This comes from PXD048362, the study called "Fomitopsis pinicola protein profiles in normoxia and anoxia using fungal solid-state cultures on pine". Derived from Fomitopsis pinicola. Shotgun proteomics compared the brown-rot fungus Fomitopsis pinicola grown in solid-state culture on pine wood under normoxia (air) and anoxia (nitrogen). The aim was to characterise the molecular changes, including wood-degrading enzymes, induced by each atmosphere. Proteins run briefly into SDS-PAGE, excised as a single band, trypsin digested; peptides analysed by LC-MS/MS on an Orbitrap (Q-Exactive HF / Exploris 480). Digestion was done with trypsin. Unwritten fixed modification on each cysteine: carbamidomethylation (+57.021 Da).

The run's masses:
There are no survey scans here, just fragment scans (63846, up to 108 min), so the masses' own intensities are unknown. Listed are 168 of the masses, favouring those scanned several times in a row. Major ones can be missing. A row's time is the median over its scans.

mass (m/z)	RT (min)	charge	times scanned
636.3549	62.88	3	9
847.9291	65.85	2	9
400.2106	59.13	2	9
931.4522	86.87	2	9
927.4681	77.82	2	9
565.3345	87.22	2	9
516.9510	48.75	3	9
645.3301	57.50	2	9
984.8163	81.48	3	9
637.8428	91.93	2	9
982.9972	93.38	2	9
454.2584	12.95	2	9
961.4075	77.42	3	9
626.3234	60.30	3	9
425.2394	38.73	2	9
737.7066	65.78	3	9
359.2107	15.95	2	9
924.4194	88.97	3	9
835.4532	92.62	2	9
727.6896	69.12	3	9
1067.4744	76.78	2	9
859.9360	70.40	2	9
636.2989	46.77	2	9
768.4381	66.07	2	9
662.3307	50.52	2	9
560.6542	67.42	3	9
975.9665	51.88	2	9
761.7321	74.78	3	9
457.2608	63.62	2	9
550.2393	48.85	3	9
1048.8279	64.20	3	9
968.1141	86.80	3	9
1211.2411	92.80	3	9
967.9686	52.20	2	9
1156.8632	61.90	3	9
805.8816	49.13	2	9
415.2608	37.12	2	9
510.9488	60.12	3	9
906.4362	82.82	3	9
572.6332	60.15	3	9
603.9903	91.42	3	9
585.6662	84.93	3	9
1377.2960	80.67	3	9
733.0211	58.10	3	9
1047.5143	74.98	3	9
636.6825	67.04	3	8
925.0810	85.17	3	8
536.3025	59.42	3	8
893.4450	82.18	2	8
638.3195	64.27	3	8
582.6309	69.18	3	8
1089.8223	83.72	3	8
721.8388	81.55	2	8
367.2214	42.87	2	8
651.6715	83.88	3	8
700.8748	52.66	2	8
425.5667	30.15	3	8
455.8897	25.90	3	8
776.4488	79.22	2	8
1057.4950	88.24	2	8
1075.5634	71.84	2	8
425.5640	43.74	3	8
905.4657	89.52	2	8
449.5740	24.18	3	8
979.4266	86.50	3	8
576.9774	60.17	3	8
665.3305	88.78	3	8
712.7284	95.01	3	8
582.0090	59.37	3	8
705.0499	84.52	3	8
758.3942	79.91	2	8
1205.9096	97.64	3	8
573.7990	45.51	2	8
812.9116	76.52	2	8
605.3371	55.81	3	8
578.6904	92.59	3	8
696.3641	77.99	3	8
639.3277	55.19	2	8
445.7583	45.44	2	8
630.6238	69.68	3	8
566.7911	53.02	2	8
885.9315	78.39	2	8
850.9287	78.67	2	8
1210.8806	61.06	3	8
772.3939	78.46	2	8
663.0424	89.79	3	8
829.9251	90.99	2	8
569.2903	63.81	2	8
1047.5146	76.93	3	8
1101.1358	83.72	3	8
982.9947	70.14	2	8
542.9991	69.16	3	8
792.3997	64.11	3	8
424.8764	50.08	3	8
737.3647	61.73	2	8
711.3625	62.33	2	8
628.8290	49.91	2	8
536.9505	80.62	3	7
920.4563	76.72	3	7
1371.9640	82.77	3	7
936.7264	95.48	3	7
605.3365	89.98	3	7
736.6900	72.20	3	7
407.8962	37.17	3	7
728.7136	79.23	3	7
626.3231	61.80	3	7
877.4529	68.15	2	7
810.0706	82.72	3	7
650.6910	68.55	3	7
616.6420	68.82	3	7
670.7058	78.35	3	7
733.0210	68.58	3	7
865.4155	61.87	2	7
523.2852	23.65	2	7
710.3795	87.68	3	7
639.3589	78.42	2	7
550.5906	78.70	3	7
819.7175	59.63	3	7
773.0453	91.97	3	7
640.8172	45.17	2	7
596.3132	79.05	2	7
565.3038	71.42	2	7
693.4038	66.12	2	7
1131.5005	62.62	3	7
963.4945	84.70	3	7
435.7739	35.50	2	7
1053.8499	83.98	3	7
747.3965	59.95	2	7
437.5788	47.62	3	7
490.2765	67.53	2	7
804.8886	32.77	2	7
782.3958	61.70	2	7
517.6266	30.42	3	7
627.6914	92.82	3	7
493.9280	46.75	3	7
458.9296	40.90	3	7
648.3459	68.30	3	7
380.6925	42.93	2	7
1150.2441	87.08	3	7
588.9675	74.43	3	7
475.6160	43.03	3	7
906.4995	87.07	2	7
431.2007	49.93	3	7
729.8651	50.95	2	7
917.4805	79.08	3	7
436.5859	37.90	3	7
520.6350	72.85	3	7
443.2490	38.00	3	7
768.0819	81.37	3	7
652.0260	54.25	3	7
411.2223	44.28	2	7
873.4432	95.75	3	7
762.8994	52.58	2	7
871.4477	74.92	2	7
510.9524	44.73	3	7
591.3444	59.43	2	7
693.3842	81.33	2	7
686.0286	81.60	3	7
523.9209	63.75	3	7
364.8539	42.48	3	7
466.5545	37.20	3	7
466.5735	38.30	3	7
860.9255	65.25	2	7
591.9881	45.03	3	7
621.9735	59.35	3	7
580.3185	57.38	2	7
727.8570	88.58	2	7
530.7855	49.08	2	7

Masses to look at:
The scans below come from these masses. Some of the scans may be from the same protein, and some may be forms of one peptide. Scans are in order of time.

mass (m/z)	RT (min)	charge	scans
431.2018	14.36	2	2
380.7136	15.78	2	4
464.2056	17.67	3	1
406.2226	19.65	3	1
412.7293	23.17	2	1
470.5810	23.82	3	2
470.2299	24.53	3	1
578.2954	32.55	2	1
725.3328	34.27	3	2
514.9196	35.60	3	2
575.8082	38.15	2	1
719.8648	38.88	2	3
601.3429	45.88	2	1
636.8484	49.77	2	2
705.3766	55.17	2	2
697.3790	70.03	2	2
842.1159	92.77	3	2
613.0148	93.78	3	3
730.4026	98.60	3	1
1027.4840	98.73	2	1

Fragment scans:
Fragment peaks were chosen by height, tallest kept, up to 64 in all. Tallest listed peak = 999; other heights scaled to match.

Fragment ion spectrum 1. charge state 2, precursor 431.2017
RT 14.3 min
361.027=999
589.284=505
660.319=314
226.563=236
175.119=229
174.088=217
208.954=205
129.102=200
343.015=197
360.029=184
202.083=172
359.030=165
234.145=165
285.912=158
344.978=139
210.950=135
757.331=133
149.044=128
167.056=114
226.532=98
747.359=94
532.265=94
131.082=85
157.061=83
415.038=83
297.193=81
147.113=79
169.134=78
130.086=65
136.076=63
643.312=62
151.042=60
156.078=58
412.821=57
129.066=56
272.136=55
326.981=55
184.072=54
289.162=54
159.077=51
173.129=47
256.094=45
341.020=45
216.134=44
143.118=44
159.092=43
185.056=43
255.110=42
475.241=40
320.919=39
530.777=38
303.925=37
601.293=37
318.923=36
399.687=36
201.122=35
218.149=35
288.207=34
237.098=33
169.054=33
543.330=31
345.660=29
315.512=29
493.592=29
First choice: NSAGGWNR
Probability correct: 99%
Peak labels:
589.284  y5
660.319  y6
175.119  y1
174.088  a2
202.083  b2
747.359  y7
532.265  y4
272.136  y2-NH3
184.072  b2-H2O
289.162  y2
256.094  b3-NH3
159.092  immonium W
185.056  b2-NH3
255.110  b3-H2O
475.241  y3

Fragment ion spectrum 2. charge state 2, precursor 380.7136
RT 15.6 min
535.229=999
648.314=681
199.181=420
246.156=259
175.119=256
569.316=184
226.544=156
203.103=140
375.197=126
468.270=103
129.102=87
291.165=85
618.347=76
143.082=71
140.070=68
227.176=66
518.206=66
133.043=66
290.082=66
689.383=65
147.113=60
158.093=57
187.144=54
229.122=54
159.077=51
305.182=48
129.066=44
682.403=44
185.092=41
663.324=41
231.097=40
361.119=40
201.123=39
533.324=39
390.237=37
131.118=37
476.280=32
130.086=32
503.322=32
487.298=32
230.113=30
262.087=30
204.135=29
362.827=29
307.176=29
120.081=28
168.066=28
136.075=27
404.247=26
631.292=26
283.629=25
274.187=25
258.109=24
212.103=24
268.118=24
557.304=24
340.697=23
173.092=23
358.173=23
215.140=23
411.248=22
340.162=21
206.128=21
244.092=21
First choice: AADLVSGK
Probability correct: 90%
Peak labels:
129.102  y1-H2O
291.165  y3
618.347  y6
143.082  b2
689.383  y7
147.113  y1
390.237  y4
130.086  y1-NH3
503.322  y5
230.113  a3
204.135  y2
258.109  b3
557.304  b6

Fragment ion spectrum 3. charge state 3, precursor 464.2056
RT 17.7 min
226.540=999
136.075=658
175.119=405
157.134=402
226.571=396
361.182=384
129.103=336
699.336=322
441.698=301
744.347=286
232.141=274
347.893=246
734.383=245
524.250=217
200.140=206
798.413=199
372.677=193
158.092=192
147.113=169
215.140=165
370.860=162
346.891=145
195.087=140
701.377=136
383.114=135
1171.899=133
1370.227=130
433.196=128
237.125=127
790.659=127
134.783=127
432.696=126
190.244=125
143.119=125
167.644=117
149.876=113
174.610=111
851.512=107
First choice: TYHYGGSTYEGR
Probability correct: 90%
Peak labels:
136.075  immonium Y
175.119  y1
361.182  y3
232.141  y2
524.250  y4
158.092  y1-NH3
237.125  a2

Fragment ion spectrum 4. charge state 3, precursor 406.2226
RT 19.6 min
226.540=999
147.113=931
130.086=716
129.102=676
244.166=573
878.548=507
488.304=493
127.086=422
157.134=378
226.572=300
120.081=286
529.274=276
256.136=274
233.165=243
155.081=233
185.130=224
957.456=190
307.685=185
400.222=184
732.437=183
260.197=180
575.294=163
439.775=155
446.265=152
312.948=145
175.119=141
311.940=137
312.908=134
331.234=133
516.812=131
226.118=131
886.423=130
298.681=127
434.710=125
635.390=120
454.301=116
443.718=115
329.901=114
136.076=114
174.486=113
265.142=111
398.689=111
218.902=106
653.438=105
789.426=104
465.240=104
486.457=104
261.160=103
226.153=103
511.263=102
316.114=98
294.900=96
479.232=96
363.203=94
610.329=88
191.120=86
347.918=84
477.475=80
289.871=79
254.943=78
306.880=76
First choice: ERKDLEDALK
Probability correct: 99%
Peak labels:
147.113  y1
130.086  y1-NH3
129.102  y1-H2O
529.274  b4
256.136  b4-H2O++
957.456  b8
400.222  parent-H2O+++
260.197  y2
575.294  y5
446.265  y4
331.234  y3
886.423  b7
434.710  b7-H2O++
443.718  b7++
265.142  b4++
511.263  b4-H2O
316.114  int(EDA)
479.232  b8++

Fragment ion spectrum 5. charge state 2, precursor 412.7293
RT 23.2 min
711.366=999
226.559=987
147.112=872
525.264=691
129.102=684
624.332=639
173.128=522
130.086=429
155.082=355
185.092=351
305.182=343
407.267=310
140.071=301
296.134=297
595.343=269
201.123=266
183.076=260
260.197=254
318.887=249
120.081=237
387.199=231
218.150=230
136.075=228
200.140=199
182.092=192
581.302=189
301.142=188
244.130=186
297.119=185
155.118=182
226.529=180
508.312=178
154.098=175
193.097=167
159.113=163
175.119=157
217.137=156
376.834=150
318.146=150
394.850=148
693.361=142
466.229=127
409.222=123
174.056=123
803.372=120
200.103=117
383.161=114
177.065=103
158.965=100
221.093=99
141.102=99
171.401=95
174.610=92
First choice: LSVGYSAK
Probability correct: 99%
Peak labels:
711.366  y7
147.112  y1
525.264  y5
129.102  y1-H2O
624.332  y6
173.128  a2
130.086  y1-NH3
305.182  y3
201.123  b2
218.150  y2
136.075  immonium Y
200.140  y2-H2O
244.130  int(SVG)
693.361  y7-H2O

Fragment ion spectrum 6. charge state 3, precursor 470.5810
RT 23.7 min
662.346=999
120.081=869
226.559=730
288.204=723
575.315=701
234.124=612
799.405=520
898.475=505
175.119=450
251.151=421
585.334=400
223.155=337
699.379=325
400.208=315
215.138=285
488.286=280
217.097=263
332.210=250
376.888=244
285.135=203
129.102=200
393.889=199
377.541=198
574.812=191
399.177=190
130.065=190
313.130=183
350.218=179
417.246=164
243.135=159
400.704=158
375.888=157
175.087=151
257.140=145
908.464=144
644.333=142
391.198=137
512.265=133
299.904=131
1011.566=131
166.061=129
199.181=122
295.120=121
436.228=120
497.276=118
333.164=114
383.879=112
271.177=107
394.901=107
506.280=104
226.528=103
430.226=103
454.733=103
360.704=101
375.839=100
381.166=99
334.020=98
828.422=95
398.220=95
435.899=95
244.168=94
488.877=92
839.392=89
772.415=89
First choice: NFHLVHSSAEIR
Probability correct: 99%
Peak labels:
662.346  y6
120.081  immonium F
288.204  y2
575.315  y5
234.124  a2
799.405  y7
898.475  y8
175.119  y1
251.151  int(HL)
223.155  int(HL-CO)
400.208  y7++
215.138  int(EI-CO)
488.286  y4
285.135  int(FH)
574.812  y10++
399.177  b3
350.218  int(HLV)
417.246  y3
243.135  int(EI)
257.140  int(FH-CO)
644.333  y6-H2O
391.198  y7-H2O++
512.265  b4
1011.566  y9
497.276  y9-H2O++
271.177  y2-NH3
506.280  y9++
381.166  b3-H2O
398.220  int(FHL)

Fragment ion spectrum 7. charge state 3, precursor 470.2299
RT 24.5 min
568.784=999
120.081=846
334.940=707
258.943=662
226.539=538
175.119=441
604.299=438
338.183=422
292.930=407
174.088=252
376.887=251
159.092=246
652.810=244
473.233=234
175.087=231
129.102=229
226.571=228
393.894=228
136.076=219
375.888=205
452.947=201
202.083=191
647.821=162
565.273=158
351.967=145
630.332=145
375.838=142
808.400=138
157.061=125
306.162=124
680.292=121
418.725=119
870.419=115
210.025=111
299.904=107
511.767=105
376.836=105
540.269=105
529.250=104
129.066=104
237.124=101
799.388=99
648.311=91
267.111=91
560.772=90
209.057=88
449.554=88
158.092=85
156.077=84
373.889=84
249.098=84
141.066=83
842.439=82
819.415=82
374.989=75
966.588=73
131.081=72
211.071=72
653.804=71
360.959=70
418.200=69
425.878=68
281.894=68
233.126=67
First choice: NSAGGWNRVEYR
Probability correct: 99%
Peak labels:
568.784  y9++
175.119  y1
604.299  y10++
338.183  y2
174.088  a2
159.092  immonium W
136.076  immonium Y
202.083  b2
647.821  y11++
418.725  y6++
511.767  y7++
540.269  y8++
158.092  y1-NH3
819.415  y6-NH3

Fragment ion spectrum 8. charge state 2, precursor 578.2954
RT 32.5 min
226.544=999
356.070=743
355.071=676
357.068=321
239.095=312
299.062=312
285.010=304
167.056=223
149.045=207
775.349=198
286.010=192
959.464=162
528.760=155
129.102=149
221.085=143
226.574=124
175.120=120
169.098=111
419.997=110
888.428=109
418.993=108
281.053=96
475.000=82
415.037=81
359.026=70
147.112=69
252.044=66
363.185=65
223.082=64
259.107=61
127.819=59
First choice: VPAIENEPMR
Probability correct: 90%
Peak labels:
775.349  y6
959.464  y8
528.760  y9++
175.120  y1
888.428  y7

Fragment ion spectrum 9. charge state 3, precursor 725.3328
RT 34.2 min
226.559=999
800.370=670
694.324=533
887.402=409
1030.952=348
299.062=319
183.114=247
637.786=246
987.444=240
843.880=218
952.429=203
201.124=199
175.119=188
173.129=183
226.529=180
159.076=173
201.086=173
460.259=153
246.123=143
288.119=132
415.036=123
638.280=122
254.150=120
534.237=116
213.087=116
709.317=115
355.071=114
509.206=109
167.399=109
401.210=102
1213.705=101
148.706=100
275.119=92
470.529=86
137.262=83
First choice: ISAESSPDLPTDDEAADERR
Probability correct: 90%
Peak labels:
800.370  y14++
694.324  y12++
887.402  y16++
1030.952  y19++
183.114  b2-H2O
637.786  y11++
987.444  y18++
843.880  y15++
201.124  b2
175.119  y1
173.129  a2
159.076  int(SA)
201.086  int(AE)
460.259  y3
288.119  int(SAE)
254.150  b3-H2O
213.087  int(PD)
401.210  b4

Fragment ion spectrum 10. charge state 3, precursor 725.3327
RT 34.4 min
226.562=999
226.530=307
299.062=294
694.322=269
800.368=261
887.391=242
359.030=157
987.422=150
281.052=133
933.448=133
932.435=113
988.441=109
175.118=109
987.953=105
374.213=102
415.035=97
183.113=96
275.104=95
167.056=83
Same precursor as scan 9 and at about the same time. Recurring here: that scan's y1, y12++, y14++, y16++ and y18++.
First choice: ISAESSPDLPTDDEAADERR
Probability correct: 90%
Peak labels:
694.322  y12++
800.368  y14++
887.391  y16++
987.422  y18++
175.118  y1
183.113  b2-H2O

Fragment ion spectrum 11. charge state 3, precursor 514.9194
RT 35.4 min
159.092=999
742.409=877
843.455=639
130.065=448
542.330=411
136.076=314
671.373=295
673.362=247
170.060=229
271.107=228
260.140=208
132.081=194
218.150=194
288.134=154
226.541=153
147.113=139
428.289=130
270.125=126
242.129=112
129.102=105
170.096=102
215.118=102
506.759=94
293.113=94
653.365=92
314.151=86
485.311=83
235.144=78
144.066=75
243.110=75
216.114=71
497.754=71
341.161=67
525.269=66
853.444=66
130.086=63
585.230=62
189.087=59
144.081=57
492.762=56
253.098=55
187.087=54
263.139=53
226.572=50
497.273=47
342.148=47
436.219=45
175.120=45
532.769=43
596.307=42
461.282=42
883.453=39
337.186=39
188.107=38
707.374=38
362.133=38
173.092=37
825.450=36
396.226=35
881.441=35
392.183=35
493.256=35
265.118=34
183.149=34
First choice: DTYVYEVPDKTGR
Probability correct: 90%
Peak labels:
136.076  immonium Y
673.362  y6
215.118  y2-NH3
189.087  a2
175.120  y1
532.769  y9++
461.282  y4
883.453  y8-H2O
337.186  y6++
362.133  b3-H2O
Probably mixed in: WTAEGGPLAK, charge 2, m/z 515.27; its peaks: y1 147.113, y2 218.150, b2 288.134, y4 428.289, y6 542.330, y7 671.373, y8 742.409, y9 843.455

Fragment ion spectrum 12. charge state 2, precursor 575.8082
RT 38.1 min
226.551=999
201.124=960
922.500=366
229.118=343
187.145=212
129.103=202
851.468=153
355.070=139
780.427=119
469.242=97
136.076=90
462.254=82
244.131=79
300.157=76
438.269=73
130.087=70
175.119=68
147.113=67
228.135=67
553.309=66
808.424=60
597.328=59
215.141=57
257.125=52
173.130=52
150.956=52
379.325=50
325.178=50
First choice: DIAANLDKYK
Probability correct: 99%
Peak labels:
201.124  a2
922.500  y8
229.118  b2
129.103  y1-H2O
851.468  y7
780.427  y6
136.076  immonium Y
244.131  int(DK)
300.157  b3
438.269  y3
130.087  y1-NH3
147.113  y1
228.135  int(NL)
257.125  int(AAN)
325.178  y5-NH3++

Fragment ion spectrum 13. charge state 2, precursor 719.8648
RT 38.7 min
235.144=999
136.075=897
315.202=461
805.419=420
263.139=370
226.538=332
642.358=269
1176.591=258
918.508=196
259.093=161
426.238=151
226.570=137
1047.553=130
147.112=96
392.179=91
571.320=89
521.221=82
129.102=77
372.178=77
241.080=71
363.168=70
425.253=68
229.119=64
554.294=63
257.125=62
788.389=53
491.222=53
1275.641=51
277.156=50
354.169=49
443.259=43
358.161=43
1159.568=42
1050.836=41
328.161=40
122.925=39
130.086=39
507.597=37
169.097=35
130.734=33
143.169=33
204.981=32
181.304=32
First choice: YVEELYAQQPAK
Probability correct: 99%
Peak labels:
235.144  a2
136.075  immonium Y
315.202  y3
805.419  y7
263.139  b2
642.358  y6
1176.591  y10
918.508  y8
259.093  int(EE)
426.238  y4-NH3
1047.553  y9
147.112  y1
392.179  b3
571.320  y5
521.221  b4
129.102  y1-H2O
372.178  int(EEL)
241.080  int(EE-H2O)
363.168  int(YAQ)
425.253  y4-H2O
229.119  int(VE)
554.294  y5-NH3
257.125  int(QQ)
788.389  y7-NH3
491.222  int(YAQQ)
1275.641  y11
277.156  int(LY)
443.259  y4
358.161  int(VEE)
1159.568  y10-NH3
328.161  int(AQQ)
130.086  y1-NH3
169.097  int(PA)

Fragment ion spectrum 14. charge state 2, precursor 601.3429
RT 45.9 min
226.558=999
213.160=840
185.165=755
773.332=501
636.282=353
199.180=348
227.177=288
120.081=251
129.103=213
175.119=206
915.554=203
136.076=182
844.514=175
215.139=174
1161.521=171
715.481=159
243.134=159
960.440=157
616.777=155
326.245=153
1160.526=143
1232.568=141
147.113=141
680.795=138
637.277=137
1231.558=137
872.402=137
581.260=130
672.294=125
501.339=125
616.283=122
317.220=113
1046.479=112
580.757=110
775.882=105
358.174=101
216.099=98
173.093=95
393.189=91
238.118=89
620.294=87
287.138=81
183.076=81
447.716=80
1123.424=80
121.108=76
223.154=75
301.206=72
First choice: ASQAETLALAVK
Probability correct: 90%
Peak labels:
129.103  y1-H2O
915.554  y9
844.514  y8
715.481  y7
147.113  y1
501.339  y5
317.220  y3
358.174  b4
287.138  b3

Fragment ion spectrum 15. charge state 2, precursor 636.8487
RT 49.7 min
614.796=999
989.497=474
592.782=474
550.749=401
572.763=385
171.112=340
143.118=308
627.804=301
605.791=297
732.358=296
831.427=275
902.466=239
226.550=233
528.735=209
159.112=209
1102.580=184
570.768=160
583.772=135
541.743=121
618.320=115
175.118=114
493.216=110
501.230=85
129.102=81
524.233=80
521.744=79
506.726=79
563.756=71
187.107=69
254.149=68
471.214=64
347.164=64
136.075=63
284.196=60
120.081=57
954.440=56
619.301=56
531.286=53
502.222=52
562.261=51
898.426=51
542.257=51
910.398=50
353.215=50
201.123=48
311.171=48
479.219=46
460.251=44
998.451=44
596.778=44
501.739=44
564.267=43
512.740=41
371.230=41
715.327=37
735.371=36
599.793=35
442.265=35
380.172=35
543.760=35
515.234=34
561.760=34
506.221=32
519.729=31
First choice: AVLSAVNSAIGDR
Probability correct: 99%
Peak labels:
989.497  y10
171.112  b2
143.118  a2
732.358  y7
831.427  y8
902.466  y9
1102.580  y11
618.320  y6
175.118  y1
347.164  y3
284.196  b3
531.286  y5
353.215  b4-H2O
460.251  y4
371.230  b4
715.327  y7-NH3
442.265  b5

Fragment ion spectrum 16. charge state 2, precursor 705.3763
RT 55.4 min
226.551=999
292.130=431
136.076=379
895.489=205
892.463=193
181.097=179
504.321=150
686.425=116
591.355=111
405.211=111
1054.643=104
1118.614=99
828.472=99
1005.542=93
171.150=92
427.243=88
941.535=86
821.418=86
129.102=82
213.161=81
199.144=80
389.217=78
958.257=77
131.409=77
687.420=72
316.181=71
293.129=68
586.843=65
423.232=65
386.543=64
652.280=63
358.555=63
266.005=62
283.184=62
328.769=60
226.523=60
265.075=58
First choice: YQLIAATM(ox)LGQGK
Probability correct: 90%
Peak labels:
292.130  b2
136.076  immonium Y
892.463  y9
405.211  b3
1118.614  y11
1005.542  y10
821.418  y8
129.102  y1-H2O
389.217  y4

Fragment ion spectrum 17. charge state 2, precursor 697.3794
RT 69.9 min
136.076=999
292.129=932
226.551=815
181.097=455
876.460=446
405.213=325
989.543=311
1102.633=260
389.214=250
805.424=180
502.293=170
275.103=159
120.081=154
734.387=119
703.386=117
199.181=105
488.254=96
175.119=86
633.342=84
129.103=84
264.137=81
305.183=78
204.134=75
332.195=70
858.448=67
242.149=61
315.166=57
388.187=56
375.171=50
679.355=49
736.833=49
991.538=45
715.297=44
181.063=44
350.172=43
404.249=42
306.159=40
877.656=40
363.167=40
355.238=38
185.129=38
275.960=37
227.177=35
Against scan 16, this peptide measures about 15.99 Da lighter. Recurring here: scan 16's b2, b3 and y4. Shifted by that mass: that scan's y8 to 805.424, y9 to 876.460, y10 to 989.543, y11 to 1102.633.
First choice: YQLIAATMLGQGK
Probability correct: 99%
Peak labels:
136.076  immonium Y
292.129  b2
876.460  y9
405.213  b3
989.543  y10
1102.633  y11
389.214  y4
805.424  y8
275.103  b2-NH3
734.387  y7
199.181  int(LI-CO)
633.342  y6
129.103  y1-H2O
264.137  a2
204.134  y2
332.195  y3
858.448  y9-H2O
242.149  int(QL)
315.166  y3-NH3
388.187  b3-NH3
375.171  int(AATM)
185.129  int(IA)
227.177  int(LI)

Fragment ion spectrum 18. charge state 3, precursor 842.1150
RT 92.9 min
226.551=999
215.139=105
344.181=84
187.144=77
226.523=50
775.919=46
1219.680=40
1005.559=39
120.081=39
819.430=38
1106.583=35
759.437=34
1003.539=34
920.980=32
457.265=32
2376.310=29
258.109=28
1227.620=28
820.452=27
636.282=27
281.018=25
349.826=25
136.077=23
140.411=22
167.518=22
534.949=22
First choice: TLELIDTTSPYALTGAIFAQDRK
Probability correct: 90%
Peak labels:
215.139  b2
344.181  b3
187.144  a2
775.919  y14++
1219.680  y11
120.081  immonium F
819.430  y15++
1106.583  y10
457.265  b4
136.077  immonium Y

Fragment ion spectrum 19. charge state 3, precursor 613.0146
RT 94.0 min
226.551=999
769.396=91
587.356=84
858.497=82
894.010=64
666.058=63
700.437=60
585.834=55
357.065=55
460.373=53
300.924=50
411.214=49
First choice: VIRGDGNGPLSALLDALR
Probability correct: 60%
Peak labels:
769.396  b8
587.356  y5
858.497  y8
700.437  y6

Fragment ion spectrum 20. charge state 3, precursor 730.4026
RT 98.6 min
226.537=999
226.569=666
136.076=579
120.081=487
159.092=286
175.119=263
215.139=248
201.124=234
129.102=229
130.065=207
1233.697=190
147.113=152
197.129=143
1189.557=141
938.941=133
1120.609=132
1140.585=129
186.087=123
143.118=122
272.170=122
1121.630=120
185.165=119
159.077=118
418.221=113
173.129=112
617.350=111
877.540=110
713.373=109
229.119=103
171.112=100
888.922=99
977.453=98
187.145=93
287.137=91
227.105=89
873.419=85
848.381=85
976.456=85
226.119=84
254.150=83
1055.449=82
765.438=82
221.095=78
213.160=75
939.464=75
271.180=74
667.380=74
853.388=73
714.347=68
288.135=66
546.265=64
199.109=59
First choice: TGQADIASLVLNELHLELPR
Probability correct: 90%
Peak labels:
175.119  y1
1233.697  y10
1120.609  y9
272.170  y2
159.077  b2
617.350  y10++
877.540  y7
287.137  b3
939.464  b10-NH3

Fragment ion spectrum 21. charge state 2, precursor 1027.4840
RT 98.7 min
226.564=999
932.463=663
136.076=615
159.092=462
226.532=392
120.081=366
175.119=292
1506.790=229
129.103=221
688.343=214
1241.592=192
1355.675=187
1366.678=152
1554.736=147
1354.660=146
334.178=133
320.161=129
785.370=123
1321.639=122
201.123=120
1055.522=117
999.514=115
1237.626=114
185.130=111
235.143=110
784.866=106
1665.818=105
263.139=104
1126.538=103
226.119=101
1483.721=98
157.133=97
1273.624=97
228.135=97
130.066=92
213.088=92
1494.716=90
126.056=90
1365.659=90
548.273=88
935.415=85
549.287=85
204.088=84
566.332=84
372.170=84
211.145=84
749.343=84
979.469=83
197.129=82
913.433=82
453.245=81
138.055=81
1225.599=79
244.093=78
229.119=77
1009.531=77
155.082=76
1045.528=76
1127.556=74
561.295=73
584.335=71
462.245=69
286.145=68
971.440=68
First choice: NAWQAEIDAAAEFSDFLR
Probability correct: 99%
Peak labels:
159.092  immonium W
120.081  immonium F
175.119  y1
1241.592  y11
1554.736  y14
1354.660  y12
1055.522  y9
1126.538  y10
1483.721  y13
372.170  b3
913.433  y7

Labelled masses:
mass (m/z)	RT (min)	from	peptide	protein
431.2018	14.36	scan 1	NSAGGWNR	Multifunctional fusion protein (S8E819)
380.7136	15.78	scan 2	AADLVSGK	Multifunctional fusion protein (S8E819)
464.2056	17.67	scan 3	TYHYGGSTYEGR	2-isopropylmalate synthase (S8F006)
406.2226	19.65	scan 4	ERKDLEDALK	Multifunctional fusion protein (S8E819)
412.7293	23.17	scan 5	LSVGYSAK	2-isopropylmalate synthase (S8F006)
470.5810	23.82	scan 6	NFHLVHSSAEIR	Multifunctional fusion protein (S8E819)
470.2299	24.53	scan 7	NSAGGWNRVEYR	Multifunctional fusion protein (S8E819)
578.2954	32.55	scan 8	VPAIENEPMR	Multifunctional fusion protein (S8E819)
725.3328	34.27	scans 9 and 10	ISAESSPDLPTDDEAADERR	2-isopropylmalate synthase (S8F006)
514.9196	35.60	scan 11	DTYVYEVPDKTGR	2-isopropylmalate synthase (S8F006)
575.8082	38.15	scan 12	DIAANLDKYK	Multifunctional fusion protein (S8E819)
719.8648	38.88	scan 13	YVEELYAQQPAK	Multifunctional fusion protein (S8E819)
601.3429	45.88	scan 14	ASQAETLALAVK	2-isopropylmalate synthase (S8F006)
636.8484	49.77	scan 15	AVLSAVNSAIGDR	2-isopropylmalate synthase (S8F006)
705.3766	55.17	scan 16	YQLIAATM(ox)LGQGK	Multifunctional fusion protein (S8E819)
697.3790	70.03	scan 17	YQLIAATMLGQGK	Multifunctional fusion protein (S8E819)
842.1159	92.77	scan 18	TLELIDTTSPYALTGAIFAQDRK	Multifunctional fusion protein (S8E819)
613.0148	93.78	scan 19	VIRGDGNGPLSALLDALR (uncertain)	2-isopropylmalate synthase (S8F006), if the peptide is right
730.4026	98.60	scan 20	TGQADIASLVLNELHLELPR	2-isopropylmalate synthase (S8F006)
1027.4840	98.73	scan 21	NAWQAEIDAAAEFSDFLR	Multifunctional fusion protein (S8E819)

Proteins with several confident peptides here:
- Scans 1, 2, 4, 6, 7, 8, 12, 13, 16, 17, 18 and 21: 11 peptides of Multifunctional fusion protein (FOMPIDRAFT_1060130, S8E819, Fomitopsis schrenkii). These scans cover residues 11-20, 28-37, 114-121, 124-154, 159-182, 281-290, 303-314 and 449-471 of its 547 residues.
- Scans 3, 5, 9, 10, 11, 14, 15 and 20: 7 peptides of 2-isopropylmalate synthase (FOMPIDRAFT_1025911, S8F006, Fomitopsis schrenkii). These scans cover residues 144-155, 451-462, 470-489, 584-596, 603-630 and 662-674 of its 801 residues. Scan 19 may belong here too.